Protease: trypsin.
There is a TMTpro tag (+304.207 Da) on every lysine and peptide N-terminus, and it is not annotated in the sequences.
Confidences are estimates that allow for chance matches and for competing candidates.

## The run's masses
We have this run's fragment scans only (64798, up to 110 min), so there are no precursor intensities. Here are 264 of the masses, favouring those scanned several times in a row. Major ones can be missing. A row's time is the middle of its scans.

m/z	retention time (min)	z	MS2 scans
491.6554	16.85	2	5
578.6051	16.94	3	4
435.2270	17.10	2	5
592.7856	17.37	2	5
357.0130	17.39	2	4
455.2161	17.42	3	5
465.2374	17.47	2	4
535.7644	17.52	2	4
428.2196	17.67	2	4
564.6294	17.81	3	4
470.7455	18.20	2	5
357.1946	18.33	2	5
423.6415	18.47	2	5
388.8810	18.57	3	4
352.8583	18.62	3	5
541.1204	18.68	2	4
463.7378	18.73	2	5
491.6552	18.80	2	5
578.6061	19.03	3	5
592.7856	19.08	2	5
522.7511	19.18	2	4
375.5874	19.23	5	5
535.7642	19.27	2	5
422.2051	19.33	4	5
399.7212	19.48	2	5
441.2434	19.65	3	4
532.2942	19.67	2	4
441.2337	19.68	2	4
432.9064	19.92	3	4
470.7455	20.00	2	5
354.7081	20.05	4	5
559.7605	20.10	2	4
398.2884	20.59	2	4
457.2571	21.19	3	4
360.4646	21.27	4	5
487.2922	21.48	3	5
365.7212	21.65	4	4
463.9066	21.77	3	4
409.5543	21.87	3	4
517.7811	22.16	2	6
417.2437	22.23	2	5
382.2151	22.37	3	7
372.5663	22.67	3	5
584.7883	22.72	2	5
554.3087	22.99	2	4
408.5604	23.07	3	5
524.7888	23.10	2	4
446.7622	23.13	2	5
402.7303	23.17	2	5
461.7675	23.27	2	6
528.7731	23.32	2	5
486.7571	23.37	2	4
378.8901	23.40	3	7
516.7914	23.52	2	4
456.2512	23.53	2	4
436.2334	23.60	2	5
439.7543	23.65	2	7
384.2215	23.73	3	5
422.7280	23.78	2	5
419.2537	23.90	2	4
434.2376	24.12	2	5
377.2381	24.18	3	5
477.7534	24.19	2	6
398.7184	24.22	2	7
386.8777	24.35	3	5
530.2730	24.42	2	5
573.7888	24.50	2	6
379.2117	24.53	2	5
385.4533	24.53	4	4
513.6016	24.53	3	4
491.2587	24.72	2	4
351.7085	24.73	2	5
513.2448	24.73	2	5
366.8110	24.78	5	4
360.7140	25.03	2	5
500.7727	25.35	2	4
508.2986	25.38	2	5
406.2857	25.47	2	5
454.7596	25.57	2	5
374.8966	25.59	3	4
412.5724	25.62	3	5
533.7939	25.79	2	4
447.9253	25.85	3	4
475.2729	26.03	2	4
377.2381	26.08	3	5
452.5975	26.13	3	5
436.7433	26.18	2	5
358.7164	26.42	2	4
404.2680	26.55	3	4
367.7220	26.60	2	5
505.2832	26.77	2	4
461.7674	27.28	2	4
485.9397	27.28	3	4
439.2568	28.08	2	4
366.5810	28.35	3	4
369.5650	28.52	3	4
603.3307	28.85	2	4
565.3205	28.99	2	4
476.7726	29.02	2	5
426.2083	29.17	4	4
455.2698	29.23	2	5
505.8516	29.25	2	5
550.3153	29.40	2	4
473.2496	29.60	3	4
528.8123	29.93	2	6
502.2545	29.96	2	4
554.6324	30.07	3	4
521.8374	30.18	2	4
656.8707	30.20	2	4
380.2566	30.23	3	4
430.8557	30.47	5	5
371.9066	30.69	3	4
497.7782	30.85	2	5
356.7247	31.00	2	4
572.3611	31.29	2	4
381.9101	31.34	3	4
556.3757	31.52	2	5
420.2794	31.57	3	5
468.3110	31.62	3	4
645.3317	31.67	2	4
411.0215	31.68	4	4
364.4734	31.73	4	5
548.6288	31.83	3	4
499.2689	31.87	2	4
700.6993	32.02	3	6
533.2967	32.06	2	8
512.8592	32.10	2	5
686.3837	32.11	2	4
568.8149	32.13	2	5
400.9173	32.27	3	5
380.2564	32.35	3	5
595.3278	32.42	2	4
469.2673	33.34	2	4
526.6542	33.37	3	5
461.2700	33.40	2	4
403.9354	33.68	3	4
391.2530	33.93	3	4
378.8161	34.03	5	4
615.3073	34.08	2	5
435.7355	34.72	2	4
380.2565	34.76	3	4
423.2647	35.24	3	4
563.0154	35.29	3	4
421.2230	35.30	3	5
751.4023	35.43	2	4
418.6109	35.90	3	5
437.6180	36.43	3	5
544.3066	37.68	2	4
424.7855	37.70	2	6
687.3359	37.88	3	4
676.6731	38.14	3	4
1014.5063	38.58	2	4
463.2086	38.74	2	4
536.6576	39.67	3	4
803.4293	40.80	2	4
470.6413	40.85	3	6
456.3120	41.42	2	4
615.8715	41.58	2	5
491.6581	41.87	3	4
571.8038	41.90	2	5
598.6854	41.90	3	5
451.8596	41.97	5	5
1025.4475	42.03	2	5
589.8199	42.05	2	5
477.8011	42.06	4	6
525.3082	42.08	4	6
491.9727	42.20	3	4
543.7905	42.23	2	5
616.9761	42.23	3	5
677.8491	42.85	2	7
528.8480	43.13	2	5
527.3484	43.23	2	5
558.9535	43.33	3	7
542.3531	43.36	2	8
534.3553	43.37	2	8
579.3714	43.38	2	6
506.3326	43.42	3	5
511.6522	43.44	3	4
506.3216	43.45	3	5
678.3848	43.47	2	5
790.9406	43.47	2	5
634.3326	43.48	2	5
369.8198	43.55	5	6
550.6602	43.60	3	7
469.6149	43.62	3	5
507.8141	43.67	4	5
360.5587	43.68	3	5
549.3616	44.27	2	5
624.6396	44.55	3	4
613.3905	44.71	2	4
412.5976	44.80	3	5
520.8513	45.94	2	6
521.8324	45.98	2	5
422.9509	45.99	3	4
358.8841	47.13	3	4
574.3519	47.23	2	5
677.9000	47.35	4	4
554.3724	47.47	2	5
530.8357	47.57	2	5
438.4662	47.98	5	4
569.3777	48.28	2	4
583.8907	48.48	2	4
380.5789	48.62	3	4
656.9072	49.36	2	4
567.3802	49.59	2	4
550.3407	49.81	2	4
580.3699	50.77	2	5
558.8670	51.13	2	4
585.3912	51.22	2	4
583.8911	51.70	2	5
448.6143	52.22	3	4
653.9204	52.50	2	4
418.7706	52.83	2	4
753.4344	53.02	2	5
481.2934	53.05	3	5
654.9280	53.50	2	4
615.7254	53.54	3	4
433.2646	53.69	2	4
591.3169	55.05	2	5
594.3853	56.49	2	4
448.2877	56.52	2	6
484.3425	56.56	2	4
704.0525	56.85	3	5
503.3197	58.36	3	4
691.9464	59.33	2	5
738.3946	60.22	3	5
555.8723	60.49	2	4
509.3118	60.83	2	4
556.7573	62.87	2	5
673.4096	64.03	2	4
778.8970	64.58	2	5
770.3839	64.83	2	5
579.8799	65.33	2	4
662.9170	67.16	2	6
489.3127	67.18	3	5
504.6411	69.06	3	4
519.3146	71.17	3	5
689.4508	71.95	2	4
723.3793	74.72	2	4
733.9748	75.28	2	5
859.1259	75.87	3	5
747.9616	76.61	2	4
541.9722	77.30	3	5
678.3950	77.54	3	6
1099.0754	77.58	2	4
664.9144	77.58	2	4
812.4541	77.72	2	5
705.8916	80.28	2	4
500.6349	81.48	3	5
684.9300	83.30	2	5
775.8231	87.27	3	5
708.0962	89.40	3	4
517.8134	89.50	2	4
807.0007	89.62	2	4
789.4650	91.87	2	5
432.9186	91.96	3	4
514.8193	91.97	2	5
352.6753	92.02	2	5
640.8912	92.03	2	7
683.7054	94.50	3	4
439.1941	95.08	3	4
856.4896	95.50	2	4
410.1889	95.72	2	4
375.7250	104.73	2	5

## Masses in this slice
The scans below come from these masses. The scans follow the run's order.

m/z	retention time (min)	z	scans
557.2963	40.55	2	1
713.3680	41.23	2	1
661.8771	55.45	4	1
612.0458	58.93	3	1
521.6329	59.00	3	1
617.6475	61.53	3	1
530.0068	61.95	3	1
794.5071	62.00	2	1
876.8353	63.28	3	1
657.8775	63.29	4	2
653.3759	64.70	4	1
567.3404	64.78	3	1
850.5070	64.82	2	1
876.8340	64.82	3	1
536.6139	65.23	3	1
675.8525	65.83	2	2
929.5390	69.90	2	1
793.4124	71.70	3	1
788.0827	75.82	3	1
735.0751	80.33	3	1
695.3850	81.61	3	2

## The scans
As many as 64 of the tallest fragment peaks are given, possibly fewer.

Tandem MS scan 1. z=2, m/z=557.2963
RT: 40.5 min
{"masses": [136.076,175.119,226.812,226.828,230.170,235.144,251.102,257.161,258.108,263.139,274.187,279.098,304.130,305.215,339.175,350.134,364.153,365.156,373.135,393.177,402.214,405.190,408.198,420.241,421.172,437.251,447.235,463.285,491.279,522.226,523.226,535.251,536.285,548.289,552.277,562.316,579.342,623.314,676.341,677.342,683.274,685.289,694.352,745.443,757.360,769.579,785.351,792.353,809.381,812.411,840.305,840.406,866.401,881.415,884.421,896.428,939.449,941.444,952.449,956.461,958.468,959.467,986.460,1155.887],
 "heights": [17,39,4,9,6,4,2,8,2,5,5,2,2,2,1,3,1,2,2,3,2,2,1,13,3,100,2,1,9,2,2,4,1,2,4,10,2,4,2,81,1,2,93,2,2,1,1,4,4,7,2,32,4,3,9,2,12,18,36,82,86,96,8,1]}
Peak assignments: y1 +R = 175.119, y2 +V = 274.187, y3 +Y = 437.251, y4 +D = 552.277, y5 +A = 623.314, y6 +A = 694.352, b1 +D = 420.241, b2 +A = 491.279, b3 +A = 562.316, b4 +D = 677.342, b5 +Y = 840.406, y2-17 = 257.161, y4-17 = 535.251, y6-18 = 676.341, a2 = 463.285, a5 = 812.411, parent-18(2+) = 548.289, internal YV-28 = 235.144, internal DY-28 = 251.102, internal AAD = 258.108, internal YV = 263.139, internal DY = 279.098, internal ADY = 350.134, internal AADY = 421.172, Imm-Y = 136.076, tag ion = 305.215
Proposed sequence: DAADYVR - high, 99%

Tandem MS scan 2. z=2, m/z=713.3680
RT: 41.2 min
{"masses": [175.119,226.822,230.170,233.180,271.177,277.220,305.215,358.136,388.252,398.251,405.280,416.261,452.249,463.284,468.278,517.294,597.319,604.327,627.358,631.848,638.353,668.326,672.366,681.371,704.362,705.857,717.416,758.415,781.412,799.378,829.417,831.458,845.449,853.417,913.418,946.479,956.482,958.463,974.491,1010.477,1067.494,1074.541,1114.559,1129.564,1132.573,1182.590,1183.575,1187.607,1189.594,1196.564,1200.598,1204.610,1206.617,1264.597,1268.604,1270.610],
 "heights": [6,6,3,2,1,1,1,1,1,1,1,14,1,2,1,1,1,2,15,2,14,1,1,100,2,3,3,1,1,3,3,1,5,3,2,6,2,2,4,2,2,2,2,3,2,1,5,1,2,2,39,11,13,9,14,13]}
Peak assignments: y1 +R = 175.119, y4 +GIA = 416.261, y7 +GGP = 627.358, y9 +SD = 829.417, y10 +E = 958.463, b1 +Y = 468.278, b2 +E = 597.319, b4 +SD = 799.378, b6 +GG = 913.418, b7 +P = 1010.477, b8 +G = 1067.494, y4-18 = 398.251, parent-18(2+) = 704.362, tag ion = 305.215
Proposed sequence: YESDGGPGIAR - fairly high, 95%
Probably mixed in: M[+15.9949]ESINDQIR (2+, m/z 713.37): b3 = 668.326, y6 = 758.415, b4 = 781.412, y7 = 845.449, y8 = 974.491

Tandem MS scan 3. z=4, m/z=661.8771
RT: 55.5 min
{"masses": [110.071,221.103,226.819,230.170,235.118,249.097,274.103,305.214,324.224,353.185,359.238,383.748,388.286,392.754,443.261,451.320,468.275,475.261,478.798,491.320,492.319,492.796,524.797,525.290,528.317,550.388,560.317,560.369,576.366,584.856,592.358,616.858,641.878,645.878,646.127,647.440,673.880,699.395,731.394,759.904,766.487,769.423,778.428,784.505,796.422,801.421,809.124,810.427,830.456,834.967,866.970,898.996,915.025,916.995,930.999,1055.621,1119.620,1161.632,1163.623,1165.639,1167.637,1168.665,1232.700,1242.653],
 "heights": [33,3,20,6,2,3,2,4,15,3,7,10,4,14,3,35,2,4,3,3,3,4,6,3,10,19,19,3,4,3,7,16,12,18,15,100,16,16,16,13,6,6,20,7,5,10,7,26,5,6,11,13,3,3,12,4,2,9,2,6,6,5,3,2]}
Peak assignments: y1 +K = 451.320, y2 +V = 550.388, y3 +P = 647.440, y3(2+) = 324.224, y4 +H = 784.505, y4(2+) = 392.754, y8(2+) = 592.358, b5(2+) = 475.261, b6(2+) +V = 524.797, b7 +A = 1119.620, b7(2+) = 560.317, b8 +L = 1232.700, b8(2+) = 616.858, b9(2+) +N = 673.880, b10(2+) +N[+0.9840] = 731.394, b11(2+) +G = 759.904, b12(2+) +T = 810.427, b13(2+) +L = 866.970, b14(2+) +Q = 930.999, y4-18 = 766.487, b3-17(2+) = 353.185, b7-64 = 1055.621, b12-18(2+) = 801.421, parent-64(4+) = 645.878, internal HP = 235.118, internal N[+0.9840]GT = 274.103, Imm-H = 110.071, tag ion = 305.214, parent-64(4+) 13C = 646.127
Proposed sequence: RNM[+15.9949]INVALNN[+0.9840]GTLQHPVK - high, 98%

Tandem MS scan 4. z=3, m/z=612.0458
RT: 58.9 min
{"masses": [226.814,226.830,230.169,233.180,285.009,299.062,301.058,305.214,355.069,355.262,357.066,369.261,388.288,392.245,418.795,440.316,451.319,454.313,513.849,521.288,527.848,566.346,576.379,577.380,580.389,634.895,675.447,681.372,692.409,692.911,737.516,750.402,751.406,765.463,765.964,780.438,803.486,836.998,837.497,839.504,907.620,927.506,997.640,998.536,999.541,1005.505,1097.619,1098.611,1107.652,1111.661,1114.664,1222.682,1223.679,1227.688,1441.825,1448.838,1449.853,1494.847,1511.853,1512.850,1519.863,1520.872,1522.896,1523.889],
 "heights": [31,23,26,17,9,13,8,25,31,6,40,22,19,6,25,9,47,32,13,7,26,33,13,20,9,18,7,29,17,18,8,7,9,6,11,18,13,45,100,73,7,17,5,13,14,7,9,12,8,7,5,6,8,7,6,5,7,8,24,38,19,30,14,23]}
Peak assignments: y1 +K = 451.319, y2 +D = 566.346, y3 +D = 681.372, y4 +V = 780.438, y5 +F = 927.506, y6 +A = 998.536, y7 +V = 1097.619, b1 +K = 737.516, b1(2+) = 369.261, b2(2+) +V = 418.795, b3 +A = 907.620, b3(2+) = 454.313, b4(2+) +F = 527.848, b5(2+) +V = 577.380, b6(2+) +D = 634.895, b7(2+) +D = 692.409, tag ion = 305.214, b7(2+) 13C = 692.911, y6 13C = 999.541
Proposed sequence: KVAFVDDK - high, 99%

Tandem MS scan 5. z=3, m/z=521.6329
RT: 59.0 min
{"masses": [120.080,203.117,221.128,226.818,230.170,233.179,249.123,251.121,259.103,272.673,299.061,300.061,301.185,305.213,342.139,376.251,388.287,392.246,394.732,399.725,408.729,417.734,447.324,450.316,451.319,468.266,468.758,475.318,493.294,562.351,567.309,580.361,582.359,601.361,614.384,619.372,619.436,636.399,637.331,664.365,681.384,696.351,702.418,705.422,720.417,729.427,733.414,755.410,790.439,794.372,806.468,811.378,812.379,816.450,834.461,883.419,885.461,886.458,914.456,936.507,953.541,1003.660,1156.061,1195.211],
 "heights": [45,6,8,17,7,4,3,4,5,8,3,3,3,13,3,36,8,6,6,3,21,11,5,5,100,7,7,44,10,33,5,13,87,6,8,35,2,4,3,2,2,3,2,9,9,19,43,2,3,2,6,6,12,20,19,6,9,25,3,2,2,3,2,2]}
Peak assignments: y1 +K = 451.319, y2 +M = 582.359, y3 +F = 729.427, b1 +A = 376.251, b2 +V = 475.318, b3 +S = 562.351, b4 +G = 619.372, b5 +N = 733.414, b6 +T = 834.461, b4-18 = 601.361, b6-18 = 816.450, a2 = 447.324, a5 = 705.422, a6 = 806.468, internal TF-28 = 221.128, internal TF = 249.123, internal SGN = 259.103, Imm-F = 120.080, tag ion = 305.213
Proposed sequence: AVSGNTFMK - high, 99%

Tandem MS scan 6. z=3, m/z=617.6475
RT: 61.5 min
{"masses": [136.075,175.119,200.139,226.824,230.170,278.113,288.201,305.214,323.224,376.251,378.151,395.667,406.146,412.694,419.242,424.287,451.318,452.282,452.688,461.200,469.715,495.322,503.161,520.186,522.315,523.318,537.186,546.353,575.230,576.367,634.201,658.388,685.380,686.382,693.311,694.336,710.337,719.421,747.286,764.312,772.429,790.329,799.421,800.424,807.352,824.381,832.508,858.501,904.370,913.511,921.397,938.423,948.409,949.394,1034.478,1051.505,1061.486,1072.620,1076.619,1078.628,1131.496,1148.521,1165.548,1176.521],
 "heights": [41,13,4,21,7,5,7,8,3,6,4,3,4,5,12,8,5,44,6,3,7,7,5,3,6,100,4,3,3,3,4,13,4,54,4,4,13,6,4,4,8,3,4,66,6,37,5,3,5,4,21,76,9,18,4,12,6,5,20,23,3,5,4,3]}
Peak assignments: y1 +R = 175.119, y2 +L = 288.201, y3 +M = 419.242, y6 +N[-17.0265]GH = 710.337, y7 +N = 824.381, y7(2+) = 412.694, y8 +N = 938.423, y8(2+) = 469.715, y9 +I = 1051.505, y10 +N = 1165.548, b1 +F = 452.282, b2 +A = 523.318, b3 +Y = 686.382, b4 +N = 800.424, b5 +I = 913.511, y6-17 = 693.311, y7-17 = 807.352, y8-17 = 921.397, y8-17(2+) = 461.200, y9-17 = 1034.478, y10-17 = 1148.521, a1 = 424.287, a2 = 495.322, a3 = 658.388, a4 = 772.429, internal YN = 278.113, internal NN[-17.0265]GH = 406.146, Imm-Y = 136.075, tag ion = 305.214
Proposed sequence: FAYNINNN[-17.0265]GHMLR - medium, 70%

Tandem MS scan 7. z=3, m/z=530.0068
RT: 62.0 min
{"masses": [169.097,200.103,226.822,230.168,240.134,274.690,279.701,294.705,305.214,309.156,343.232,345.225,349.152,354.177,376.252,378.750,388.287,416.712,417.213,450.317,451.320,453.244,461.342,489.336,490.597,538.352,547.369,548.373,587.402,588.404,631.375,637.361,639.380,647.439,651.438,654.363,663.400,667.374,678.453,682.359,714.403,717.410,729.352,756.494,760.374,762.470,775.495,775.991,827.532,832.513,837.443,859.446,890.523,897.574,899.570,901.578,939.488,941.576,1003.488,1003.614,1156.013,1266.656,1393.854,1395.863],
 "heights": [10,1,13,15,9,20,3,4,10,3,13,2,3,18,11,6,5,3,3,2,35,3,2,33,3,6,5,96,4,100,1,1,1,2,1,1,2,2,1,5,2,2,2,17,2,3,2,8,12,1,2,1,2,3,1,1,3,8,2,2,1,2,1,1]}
Peak assignments: y1 +K = 451.320, y2 +P = 548.373, y2(2+) = 274.690, y3 +V = 647.439, y5 +AN = 832.513, b1 +A = 376.252, b2 +I = 489.336, b3 +V = 588.404, b5 +PA = 756.494, b6 +A = 827.532, b7 +N = 941.576, a2 = 461.342, internal PA = 169.097, internal PAA = 240.134, internal PAAN = 354.177, internal PAANV = 453.244, tag ion = 305.214
Proposed sequence: AIVPAANVPK - high, 99%

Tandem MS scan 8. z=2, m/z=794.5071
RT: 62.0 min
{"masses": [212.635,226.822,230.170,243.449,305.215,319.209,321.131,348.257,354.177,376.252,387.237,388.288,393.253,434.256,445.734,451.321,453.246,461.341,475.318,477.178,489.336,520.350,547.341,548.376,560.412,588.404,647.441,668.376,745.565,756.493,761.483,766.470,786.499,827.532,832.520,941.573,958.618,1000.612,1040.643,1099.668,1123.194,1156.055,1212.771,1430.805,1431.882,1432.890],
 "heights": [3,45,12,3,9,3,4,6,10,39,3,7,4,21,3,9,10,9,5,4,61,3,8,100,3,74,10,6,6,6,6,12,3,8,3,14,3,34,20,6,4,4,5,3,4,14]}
The same neutral mass as scan 7, at another charge and at about the same time. Shared peaks include scan 7's b3, b5, b6, b7, y1, y2, y3 and y5.
Peak assignments: y1 +K = 451.321, y2 +P = 548.376, y3 +V = 647.441, y4 +N = 761.483, y5 +A = 832.520, y7 +PA = 1000.612, y9 +IV = 1212.771, b1 +A = 376.252, b2 +I = 489.336, b3 +V = 588.404, b5 +PA = 756.493, b6 +A = 827.532, b7 +N = 941.573, b8 +V = 1040.643, a1 = 348.257, a2 = 461.341, a3 = 560.412, internal PAAN = 354.177, internal PAANV = 453.246, tag ion = 305.215
Proposed sequence: AIVPAANVPK - high, 99%

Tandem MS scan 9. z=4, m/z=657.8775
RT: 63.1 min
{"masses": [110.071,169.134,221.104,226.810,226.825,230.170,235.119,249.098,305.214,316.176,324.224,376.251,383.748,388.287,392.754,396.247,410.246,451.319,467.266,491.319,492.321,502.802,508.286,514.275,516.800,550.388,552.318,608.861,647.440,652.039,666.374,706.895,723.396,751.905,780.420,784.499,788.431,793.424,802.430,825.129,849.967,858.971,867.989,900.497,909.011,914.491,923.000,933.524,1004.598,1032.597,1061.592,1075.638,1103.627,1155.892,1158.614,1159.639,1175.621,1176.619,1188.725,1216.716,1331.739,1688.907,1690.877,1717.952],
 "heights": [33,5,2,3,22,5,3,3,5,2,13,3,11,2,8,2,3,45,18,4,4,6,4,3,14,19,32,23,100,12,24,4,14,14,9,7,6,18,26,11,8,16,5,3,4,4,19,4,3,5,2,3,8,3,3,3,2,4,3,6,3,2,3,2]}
Relative to scan 3, the neutral mass is about 16.00 Da lighter. Recurring here: scan 3's y1, y2, y3, y3(2+), y4 and y4(2+). Moved by the same mass, divided by the ion's charge: that scan's b5(2+) to 467.266, b6(2+) to 516.800, b7 to 1103.627, b7(2+) to 552.318, b8 to 1216.716.
Peak assignments: y1 +K = 451.319, y2 +V = 550.388, y3 +P = 647.440, y3(2+) = 324.224, y4 +H = 784.499, y4(2+) = 392.754, y10(2+) = 706.895, b4(2+) = 410.246, b5 +N = 933.524, b5(2+) = 467.266, b6 +V = 1032.597, b6(2+) = 516.800, b7 +A = 1103.627, b7(2+) = 552.318, b8 +L = 1216.716, b8(2+) = 608.861, b9 +N[+0.9840] = 1331.739, b9(2+) = 666.374, b10(2+) +N = 723.396, b11(2+) +G = 751.905, b12(2+) +T = 802.430, b13(2+) +L = 858.971, b14(2+) +Q = 923.000, b6-17(2+) = 508.286, b12-18(2+) = 793.424, b13-18(2+) = 849.967, b14-17(2+) = 914.491, a6 = 1004.598, a7 = 1075.638, a8 = 1188.725, internal HP = 235.119, Imm-H = 110.071, tag ion = 305.214
Proposed sequence: RNMINVALN[+0.9840]NGTLQHPVK - fairly high, 90% or RNMINVALNN[+0.9840]GTLQHPVK - very low, 5%
The peaks do not settle the modification site.

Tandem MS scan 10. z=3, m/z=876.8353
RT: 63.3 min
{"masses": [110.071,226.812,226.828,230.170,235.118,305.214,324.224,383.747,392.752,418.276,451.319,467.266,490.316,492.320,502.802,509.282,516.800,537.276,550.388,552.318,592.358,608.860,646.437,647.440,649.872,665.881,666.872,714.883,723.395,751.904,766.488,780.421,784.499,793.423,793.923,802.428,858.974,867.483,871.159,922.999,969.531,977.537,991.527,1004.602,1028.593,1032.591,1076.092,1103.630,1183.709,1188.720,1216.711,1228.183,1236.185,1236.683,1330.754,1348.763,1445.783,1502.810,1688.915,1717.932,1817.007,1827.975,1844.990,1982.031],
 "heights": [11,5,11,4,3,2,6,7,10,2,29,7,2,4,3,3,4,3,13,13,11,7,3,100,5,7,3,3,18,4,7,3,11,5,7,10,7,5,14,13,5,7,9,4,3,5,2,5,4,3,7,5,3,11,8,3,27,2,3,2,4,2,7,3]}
Same neutral mass as scan 9, at another charge and at about the same time. A modification may sit on another residue here, which would move the fragments between the two sites. The peaks in common include scan 9's b13(2+), b14(2+), y1, y2, y3, y3(2+), y4 and y4(2+).
Peak assignments: y1 +K = 451.319, y2 +V = 550.388, y3 +P = 647.440, y3(2+) = 324.224, y4 +H = 784.499, y4(2+) = 392.752, y8 = 1183.709, y8(2+) = 592.358, y9(2+) +N[+0.9840] = 649.872, b5(2+) = 467.266, b6 +V = 1032.591, b6(2+) = 516.800, b7 +A = 1103.630, b7(2+) = 552.318, b8 +L = 1216.711, b8(2+) = 608.860, b9 +N = 1330.754, b9(2+) = 665.881, b10 +N[+0.9840] = 1445.783, b10(2+) = 723.395, b11 +G = 1502.810, b11(2+) = 751.904, b12(2+) +T = 802.428, b13(2+) +L = 858.974, b14 +Q = 1844.990, b14(2+) = 922.999, b15(2+) +H = 991.527, y4-18 = 766.488, b10-17(2+) = 714.883, b12-18(2+) = 793.423, b12-17(2+) = 793.923, b14-17 = 1827.975, a6 = 1004.602, a8 = 1188.720, a14 = 1817.007, parent-17(3+) = 871.159, internal HP = 235.118, Imm-H = 110.071, tag ion = 305.214
Proposed sequence: RNMINVALNN[+0.9840]GTLQHPVK - high, 99%

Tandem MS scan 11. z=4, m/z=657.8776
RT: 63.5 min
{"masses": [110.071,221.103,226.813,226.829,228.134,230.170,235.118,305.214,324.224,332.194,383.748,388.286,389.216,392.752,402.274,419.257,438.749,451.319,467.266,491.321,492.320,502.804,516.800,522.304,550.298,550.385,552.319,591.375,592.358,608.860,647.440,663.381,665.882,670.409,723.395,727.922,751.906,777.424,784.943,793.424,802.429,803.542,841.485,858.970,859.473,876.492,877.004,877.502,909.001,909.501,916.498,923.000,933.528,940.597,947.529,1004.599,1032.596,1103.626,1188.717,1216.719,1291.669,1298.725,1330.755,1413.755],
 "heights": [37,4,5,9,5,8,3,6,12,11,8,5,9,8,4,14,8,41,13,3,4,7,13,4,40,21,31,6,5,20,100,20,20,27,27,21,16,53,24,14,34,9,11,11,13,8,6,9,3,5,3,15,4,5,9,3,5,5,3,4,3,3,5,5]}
The same precursor as scan 9 and at about the same time. A modification may sit on another residue here, which would move the fragments between the two sites. The peaks in common include that scan's b12(2+), b13(2+), b14(2+), y1, y2, y3, y3(2+) and y4(2+).
Peak assignments: y1 +K = 451.319, y2 +V = 550.385, y3 +P = 647.440, y3(2+) = 324.224, y4(2+) +H = 392.752, y8(2+) = 592.358, y9 +N[+0.9840] = 1298.725, b5 = 933.528, b5(2+) = 467.266, b6 +V = 1032.596, b6(2+) = 516.800, b7 +A = 1103.626, b7(2+) = 552.319, b8 +L = 1216.719, b8(2+) = 608.860, b9 +N = 1330.755, b9(2+) = 665.882, b10(2+) +N[+0.9840] = 723.395, b11(2+) +G = 751.906, b12(2+) +T = 802.429, b13(2+) +L = 858.970, b14(2+) +Q = 923.000, b5-17 = 916.498, b12-18(2+) = 793.424, a6 = 1004.599, a8 = 1188.717, internal IN = 228.134, internal HP = 235.118, Imm-H = 110.071, tag ion = 305.214, b13(2+) 13C = 859.473
Proposed sequence: RNMINVALNN[+0.9840]GTLQHPVK - high, 99%

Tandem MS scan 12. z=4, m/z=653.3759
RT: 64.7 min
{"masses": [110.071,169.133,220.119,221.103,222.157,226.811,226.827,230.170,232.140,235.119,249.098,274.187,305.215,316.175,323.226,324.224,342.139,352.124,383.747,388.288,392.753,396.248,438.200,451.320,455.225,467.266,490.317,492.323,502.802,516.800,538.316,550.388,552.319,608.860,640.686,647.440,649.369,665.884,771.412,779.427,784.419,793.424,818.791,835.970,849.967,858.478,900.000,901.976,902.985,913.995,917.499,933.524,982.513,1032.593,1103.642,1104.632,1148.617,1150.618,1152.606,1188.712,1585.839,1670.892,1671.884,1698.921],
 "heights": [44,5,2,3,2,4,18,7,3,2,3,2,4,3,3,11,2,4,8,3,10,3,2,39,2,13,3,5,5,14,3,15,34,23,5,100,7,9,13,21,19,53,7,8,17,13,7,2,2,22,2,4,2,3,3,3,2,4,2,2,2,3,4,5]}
Against scan 9, this peptide measures about 18.01 Da lighter. Recurring here: scan 9's b6(2+), b7(2+), b8(2+), y1, y2, y3, y3(2+) and y4(2+). Moved by the same mass, divided by the ion's charge: that scan's b12(2+) to 793.424, b13(2+) to 849.967, b14(2+) to 913.995.
Peak assignments: y1 +K = 451.320, y2 +V = 550.388, y3 +P = 647.440, y3(2+) = 324.224, y4(2+) +H = 392.753, b5 = 933.524, b5(2+) = 467.266, b6 +V = 1032.593, b6(2+) = 516.800, b7(2+) +A = 552.319, b8(2+) +L = 608.860, b9(2+) +N = 665.884, b12 +N[-17.0265]GT = 1585.839, b12(2+) = 793.424, b13 +L = 1698.921, b13(2+) = 849.967, b14(2+) +Q = 913.995, b12-18(2+) = 784.419, internal HP = 235.119, Imm-H = 110.071, tag ion = 305.215
Proposed sequence: RNMINVALNN[-17.0265]GTLQHPVK - low, 60% or RNMINVALN[-17.0265]NGTLQHPVK - very low, 10%
The peaks do not settle the modification site.

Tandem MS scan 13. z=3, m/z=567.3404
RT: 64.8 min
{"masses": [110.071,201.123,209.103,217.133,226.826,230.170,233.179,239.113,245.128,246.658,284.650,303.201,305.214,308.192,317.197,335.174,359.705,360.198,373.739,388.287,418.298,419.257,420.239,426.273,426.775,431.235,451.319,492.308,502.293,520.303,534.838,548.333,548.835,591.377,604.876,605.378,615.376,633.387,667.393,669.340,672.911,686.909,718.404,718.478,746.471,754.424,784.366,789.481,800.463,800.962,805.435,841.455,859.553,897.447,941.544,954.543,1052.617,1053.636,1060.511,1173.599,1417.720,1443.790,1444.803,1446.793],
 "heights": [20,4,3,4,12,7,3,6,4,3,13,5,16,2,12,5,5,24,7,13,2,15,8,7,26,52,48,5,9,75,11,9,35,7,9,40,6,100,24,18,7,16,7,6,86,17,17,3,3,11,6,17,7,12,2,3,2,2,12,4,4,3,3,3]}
Peak assignments: y1 +K = 451.319, y3 +TD = 667.393, y4 +S = 754.424, y5 +S = 841.455, y6 +L = 954.543, b1 +N = 419.257, b2 +T = 520.303, b3 +L = 633.387, b4 +L = 746.471, b5 +L = 859.553, y2-18 = 548.333, b2-18 = 502.293, b3-18 = 615.376, a2 = 492.308, a4 = 718.478, internal LS = 201.123, tag ion = 305.214
Proposed sequence: NTLLLSSTDK - high, 99%
Probably mixed in: DKPFLYLDTHAGAGR (4+, m/z 568.07): y4 = 360.198, y5 = 431.235, y7 = 669.340, y8 = 784.366, y9 = 897.447, y10 = 1060.511, y11 = 1173.599, y13 = 1417.720

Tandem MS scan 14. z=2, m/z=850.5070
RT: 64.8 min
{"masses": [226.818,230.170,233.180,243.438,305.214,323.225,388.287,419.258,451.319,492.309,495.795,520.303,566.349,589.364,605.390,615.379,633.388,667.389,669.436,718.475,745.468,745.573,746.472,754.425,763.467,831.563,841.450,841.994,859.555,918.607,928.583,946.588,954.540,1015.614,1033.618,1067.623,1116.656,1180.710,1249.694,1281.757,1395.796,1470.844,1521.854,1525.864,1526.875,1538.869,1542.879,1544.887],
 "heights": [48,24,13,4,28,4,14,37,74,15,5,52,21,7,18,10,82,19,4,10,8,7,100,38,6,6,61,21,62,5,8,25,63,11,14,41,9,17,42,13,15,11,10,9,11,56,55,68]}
Same neutral mass as scan 13, in a different charge state and at about the same time. The peaks in common include scan 13's b3, b4, b5, y1, y3, y4, y5 and y6.
Peak assignments: y1 +K = 451.319, y2 +D = 566.349, y3 +T = 667.389, y4 +S = 754.425, y5 +S = 841.450, y6 +L = 954.540, y7 +L = 1067.623, y8 +L = 1180.710, y9 +T = 1281.757, b1 +N = 419.258, b2 +T = 520.303, b3 +L = 633.388, b4 +L = 746.472, b5 +L = 859.555, b6 +S = 946.588, b7 +S = 1033.618, b9 +TD = 1249.694, b3-18 = 615.379, b6-18 = 928.583, b7-18 = 1015.614, b8-18 = 1116.656, a2 = 492.309, a3 = 605.390, a4 = 718.475, a5 = 831.563, parent-17(2+) = 841.994, tag ion = 305.214
Proposed sequence: NTLLLSSTDK - high, 99%

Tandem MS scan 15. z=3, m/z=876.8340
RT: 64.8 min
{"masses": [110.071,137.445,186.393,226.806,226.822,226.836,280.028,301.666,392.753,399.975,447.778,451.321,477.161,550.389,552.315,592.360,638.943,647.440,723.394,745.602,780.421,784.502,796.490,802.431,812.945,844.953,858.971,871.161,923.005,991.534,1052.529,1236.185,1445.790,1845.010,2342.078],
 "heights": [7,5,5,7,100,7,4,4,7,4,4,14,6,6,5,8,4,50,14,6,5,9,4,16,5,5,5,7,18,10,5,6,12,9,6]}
Same neutral mass as scan 9, in a different charge state, but 2 min later. A modification may sit on another residue here, which would move the fragments between the two sites. Recurring here: scan 9's b12(2+), b13(2+), b14(2+), y1, y2, y3, y4 and y4(2+).
Peak assignments: y1 +K = 451.321, y2 +V = 550.389, y3 +P = 647.440, y4 +H = 784.502, y4(2+) = 392.753, y8(2+) = 592.360, b7(2+) = 552.315, b10 +LNN[+0.9840] = 1445.790, b10(2+) = 723.394, b12(2+) +GT = 802.431, b13(2+) +L = 858.971, b14 +Q = 1845.010, b14(2+) = 923.005, b15(2+) +H = 991.534, parent-17(3+) = 871.161, Imm-H = 110.071
Proposed sequence: RNMINVALNN[+0.9840]GTLQHPVK - fairly high, 85%

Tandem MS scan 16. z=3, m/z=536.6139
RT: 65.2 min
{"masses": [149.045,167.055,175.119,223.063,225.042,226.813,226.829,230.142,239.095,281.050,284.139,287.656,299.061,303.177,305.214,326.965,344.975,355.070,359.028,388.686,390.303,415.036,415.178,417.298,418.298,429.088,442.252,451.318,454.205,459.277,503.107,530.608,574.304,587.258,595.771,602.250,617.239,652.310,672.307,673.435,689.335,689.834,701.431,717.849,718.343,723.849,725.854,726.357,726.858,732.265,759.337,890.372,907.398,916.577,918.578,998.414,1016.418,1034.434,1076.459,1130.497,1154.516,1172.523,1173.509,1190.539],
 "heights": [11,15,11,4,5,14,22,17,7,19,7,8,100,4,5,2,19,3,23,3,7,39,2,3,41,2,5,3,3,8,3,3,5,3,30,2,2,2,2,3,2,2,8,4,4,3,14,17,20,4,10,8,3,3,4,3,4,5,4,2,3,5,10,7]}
Peak assignments: y1 +R = 175.119, y3 +QR = 459.277, y3(2+) = 230.142, y4 +D = 574.304, y4(2+) = 287.656, y5 +D = 689.335, y6(2+) +S = 388.686, y7 +M = 907.398, y7(2+) = 454.205, y9 +PW = 1190.539, y9(2+) = 595.771, b1 +L = 418.298, b3 +PW = 701.431, y3-17 = 442.252, y5-17 = 672.307, y6-17 = 759.337, y7-17 = 890.372, y8-17 = 1076.459, y9-18 = 1172.523, y9-17 = 1173.509, y9-17(2+) = 587.258, a1 = 390.303, a3 = 673.435, parent-18(3+) = 530.608, internal PWM = 415.178, internal PWMSD = 617.239, internal PWMSDD = 732.265, tag ion = 305.214
Proposed sequence: LPWMSDDQRR - high, 99%

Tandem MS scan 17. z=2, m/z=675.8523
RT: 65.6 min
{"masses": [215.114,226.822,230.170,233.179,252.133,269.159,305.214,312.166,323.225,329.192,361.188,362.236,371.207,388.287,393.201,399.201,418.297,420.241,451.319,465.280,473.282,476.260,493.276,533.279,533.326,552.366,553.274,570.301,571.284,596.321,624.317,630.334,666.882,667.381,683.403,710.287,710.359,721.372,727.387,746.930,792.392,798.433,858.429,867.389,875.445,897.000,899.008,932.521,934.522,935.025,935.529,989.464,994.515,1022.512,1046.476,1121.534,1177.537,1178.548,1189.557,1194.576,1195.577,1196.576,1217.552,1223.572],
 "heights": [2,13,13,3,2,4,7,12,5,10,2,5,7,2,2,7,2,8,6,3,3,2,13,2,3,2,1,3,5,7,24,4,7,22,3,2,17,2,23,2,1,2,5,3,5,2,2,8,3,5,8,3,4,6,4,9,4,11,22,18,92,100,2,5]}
Peak assignments: y3 +PGR = 329.192, y4 +F = 476.260, y5 +G = 533.279, y6 +P = 630.334, y7 +P = 727.387, y8 +M = 858.429, y9 +M = 989.464, b1 +G = 362.236, b2 +M = 493.276, b3 +M = 624.317, b4 +P = 721.372, b6 +PG = 875.445, b7 +F = 1022.512, y2-17 = 215.114, y3-17 = 312.166, y7-17 = 710.359, a2 = 465.280, a3 = 596.321, a7 = 994.515, internal PPG = 252.133, internal PPGF = 399.201, internal PPGFPG = 553.274, tag ion = 305.214
Proposed sequence: GMMPPGFPGR - high, 99%

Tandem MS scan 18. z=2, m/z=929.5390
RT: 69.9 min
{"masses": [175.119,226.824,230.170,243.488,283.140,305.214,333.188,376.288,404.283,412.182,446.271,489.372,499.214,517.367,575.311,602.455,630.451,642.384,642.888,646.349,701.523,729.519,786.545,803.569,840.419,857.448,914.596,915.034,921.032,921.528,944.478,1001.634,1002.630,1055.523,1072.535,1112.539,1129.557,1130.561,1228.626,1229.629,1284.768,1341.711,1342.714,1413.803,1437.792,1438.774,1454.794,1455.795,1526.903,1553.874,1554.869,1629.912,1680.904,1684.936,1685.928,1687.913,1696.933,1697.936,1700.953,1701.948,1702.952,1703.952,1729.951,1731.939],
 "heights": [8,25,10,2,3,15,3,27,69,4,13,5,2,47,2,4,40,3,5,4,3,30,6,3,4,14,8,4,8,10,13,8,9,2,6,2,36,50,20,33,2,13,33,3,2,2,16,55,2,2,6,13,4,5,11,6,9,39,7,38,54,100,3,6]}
Peak assignments: y1 +R = 175.119, y3 +SA = 333.188, y4 +L = 446.271, y5 +E = 575.311, y6 +A = 646.349, y8 +PN = 857.448, y9 +S = 944.478, y10 +Q = 1072.535, y11 +G = 1129.557, y12 +V = 1228.626, y13 +L = 1341.711, y14 +L = 1454.794, b1 +V = 404.283, b2 +L = 517.367, b3 +L = 630.451, b4 +V = 729.519, b5 +G = 786.545, b6 +Q = 914.596, b7 +S = 1001.634, y8-17 = 840.419, y11-17 = 1112.539, a1 = 376.288, a2 = 489.372, a3 = 602.455, a4 = 701.523, parent-17(2+) = 921.032, internal PNA = 283.140, internal PNAE = 412.182, tag ion = 305.214, parent-17(2+) 13C = 921.528, b7 13C = 1002.630, y11 13C = 1130.561
Proposed sequence: VLLVGQSPNAELSAR - high, 99%

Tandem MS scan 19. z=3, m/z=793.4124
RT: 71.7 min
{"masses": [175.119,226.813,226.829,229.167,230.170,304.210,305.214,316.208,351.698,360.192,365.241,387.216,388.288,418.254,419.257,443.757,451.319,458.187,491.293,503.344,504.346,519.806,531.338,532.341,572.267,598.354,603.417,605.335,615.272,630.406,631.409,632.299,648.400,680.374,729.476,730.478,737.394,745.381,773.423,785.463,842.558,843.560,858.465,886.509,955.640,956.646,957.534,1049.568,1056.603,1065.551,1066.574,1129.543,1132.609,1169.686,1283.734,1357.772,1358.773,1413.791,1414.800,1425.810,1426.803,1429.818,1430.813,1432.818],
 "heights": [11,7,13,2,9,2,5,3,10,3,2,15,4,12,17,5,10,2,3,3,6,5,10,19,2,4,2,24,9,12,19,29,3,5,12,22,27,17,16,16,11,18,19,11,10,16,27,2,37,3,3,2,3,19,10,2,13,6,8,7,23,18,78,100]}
Peak assignments: y1 +K = 451.319, y2 +M[+15.9949] = 598.354, y7 = 1129.543, b1 +W = 491.293, b2 +N = 605.335, b4 +PA = 773.423, b5 +L = 886.509, b6 +Y = 1049.568, y3-64 = 648.400, y7-64 = 1065.551, b7-18 = 1132.609, tag ion = 305.214
Proposed sequence: WNPALYTVSSNENM[+15.9949]K - fairly high, 90%

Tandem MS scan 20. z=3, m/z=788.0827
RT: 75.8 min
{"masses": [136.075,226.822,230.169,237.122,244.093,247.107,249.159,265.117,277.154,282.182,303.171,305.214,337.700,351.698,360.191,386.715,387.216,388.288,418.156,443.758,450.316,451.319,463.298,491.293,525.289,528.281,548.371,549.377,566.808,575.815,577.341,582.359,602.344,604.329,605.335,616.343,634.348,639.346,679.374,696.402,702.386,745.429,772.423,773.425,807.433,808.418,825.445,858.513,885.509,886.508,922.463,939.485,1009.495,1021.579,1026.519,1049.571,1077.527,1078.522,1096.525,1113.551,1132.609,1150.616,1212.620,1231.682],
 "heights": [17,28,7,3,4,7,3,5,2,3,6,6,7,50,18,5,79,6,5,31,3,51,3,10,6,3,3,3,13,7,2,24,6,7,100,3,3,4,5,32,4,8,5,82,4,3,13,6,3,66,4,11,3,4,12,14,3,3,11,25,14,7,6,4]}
Compared with scan 19, the neutral mass is about 15.99 Da lighter. The peaks in common include that scan's b1, b2, b4, b5, b6 and y1. Shifted by that mass: scan 19's y2 to 582.359, y7 to 1113.551.
Peak assignments: y1 +K = 451.319, y2 +M = 582.359, y3 +N = 696.402, y4 +E = 825.445, y5 +N = 939.485, y6 +S = 1026.519, y7 +S = 1113.551, y8 +V = 1212.620, b1 +W = 491.293, b2 +N = 605.335, b3 +P = 702.386, b4 +A = 773.425, b5 +L = 886.508, b6 +Y = 1049.571, b7 +T = 1150.616, y3-17 = 679.374, y4-18 = 807.433, y4-17 = 808.418, y5-17 = 922.463, y6-17 = 1009.495, y7-17 = 1096.525, b7-18 = 1132.609, b8-18 = 1231.682, a1 = 463.298, a2 = 577.341, a4 = 745.429, a5 = 858.513, a6 = 1021.579, internal YT-28 = 237.122, internal NE = 244.093, internal YT-18 = 247.107, internal LY-28 = 249.159, internal YT = 265.117, internal LY = 277.154, internal PAL = 282.182, internal SSNE = 418.156, Imm-Y = 136.075, tag ion = 305.214
Proposed sequence: WNPALYTVSSNENMK - high, 99%

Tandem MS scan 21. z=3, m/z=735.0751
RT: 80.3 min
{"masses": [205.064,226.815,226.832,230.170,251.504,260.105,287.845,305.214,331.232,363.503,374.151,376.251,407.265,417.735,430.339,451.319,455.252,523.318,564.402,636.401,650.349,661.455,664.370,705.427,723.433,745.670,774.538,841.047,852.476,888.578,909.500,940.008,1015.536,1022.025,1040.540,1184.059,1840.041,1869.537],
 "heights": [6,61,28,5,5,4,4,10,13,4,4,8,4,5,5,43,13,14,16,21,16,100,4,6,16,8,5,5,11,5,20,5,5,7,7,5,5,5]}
Peak assignments: y1 +K = 451.319, y2 +L = 564.402, y3 +P = 661.455, y3(2+) = 331.232, y4 +L = 774.538, y5 +N = 888.578, b1 +A = 376.251, b2 +F = 523.318, b3 +I = 636.401, b4 +S = 723.433, b5 +E = 852.476, b6 +G = 909.500, b7 +M = 1040.540, b4-18 = 705.427, tag ion = 305.214
Proposed sequence: AFISEGMM[+15.9949]QNLPLK - fairly high, 95% or AFISEGM[+15.9949]MQNLPLK - very low, 5%
The peaks do not settle the modification site.

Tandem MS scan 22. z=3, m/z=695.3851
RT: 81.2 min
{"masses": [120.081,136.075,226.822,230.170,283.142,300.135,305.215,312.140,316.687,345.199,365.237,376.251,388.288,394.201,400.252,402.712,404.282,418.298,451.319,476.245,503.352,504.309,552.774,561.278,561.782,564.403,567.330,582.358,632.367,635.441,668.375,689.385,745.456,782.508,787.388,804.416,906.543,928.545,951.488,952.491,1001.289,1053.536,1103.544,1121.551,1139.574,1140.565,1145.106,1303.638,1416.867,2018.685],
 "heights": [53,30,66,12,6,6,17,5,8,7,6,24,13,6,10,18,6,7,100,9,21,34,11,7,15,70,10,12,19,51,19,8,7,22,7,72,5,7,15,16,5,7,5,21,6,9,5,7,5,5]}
Peak assignments: y1 +K = 451.319, y2 +L = 564.403, y3 +A = 635.441, y4 +F = 782.508, y7(2+) +TSY = 567.330, b1 +A = 376.251, b2 +Q = 504.309, b3 +Q = 632.367, b4 +G = 689.385, b5 +D = 804.416, b6 +F = 951.488, b8 +TS = 1139.574, y5-17 = 928.545, b5-17 = 787.388, b8-18 = 1121.551, Imm-F = 120.081, Imm-Y = 136.075, tag ion = 305.215, b6 13C = 952.491
Proposed sequence: AQQGDFTSYFALK - fairly high, 90%

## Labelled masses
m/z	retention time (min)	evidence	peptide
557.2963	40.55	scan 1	DAADYVR
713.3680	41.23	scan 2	YESDGGPGIAR
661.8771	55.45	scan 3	RNM[+15.9949]INVALNN[+0.9840]GTLQHPVK
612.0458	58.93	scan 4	KVAFVDDK
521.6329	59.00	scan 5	AVSGNTFMK
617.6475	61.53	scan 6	FAYNINNN[-17.0265]GHMLR (uncertain)
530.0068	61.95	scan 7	AIVPAANVPK
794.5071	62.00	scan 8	AIVPAANVPK
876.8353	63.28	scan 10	RNMINVALNN[+0.9840]GTLQHPVK
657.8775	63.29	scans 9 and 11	RNMINVALNN[+0.9840]GTLQHPVK
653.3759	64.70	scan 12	RNMINVALNN[-17.0265]GTLQHPVK (uncertain)
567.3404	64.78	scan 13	NTLLLSSTDK
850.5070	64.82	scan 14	NTLLLSSTDK
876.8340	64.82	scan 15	RNMINVALNN[+0.9840]GTLQHPVK
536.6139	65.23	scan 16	LPWMSDDQRR
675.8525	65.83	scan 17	GMMPPGFPGR
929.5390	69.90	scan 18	VLLVGQSPNAELSAR
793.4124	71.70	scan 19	WNPALYTVSSNENM[+15.9949]K
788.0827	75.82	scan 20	WNPALYTVSSNENMK
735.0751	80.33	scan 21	AFISEGMM[+15.9949]QNLPLK (site uncertain)
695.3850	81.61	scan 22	AQQGDFTSYFALK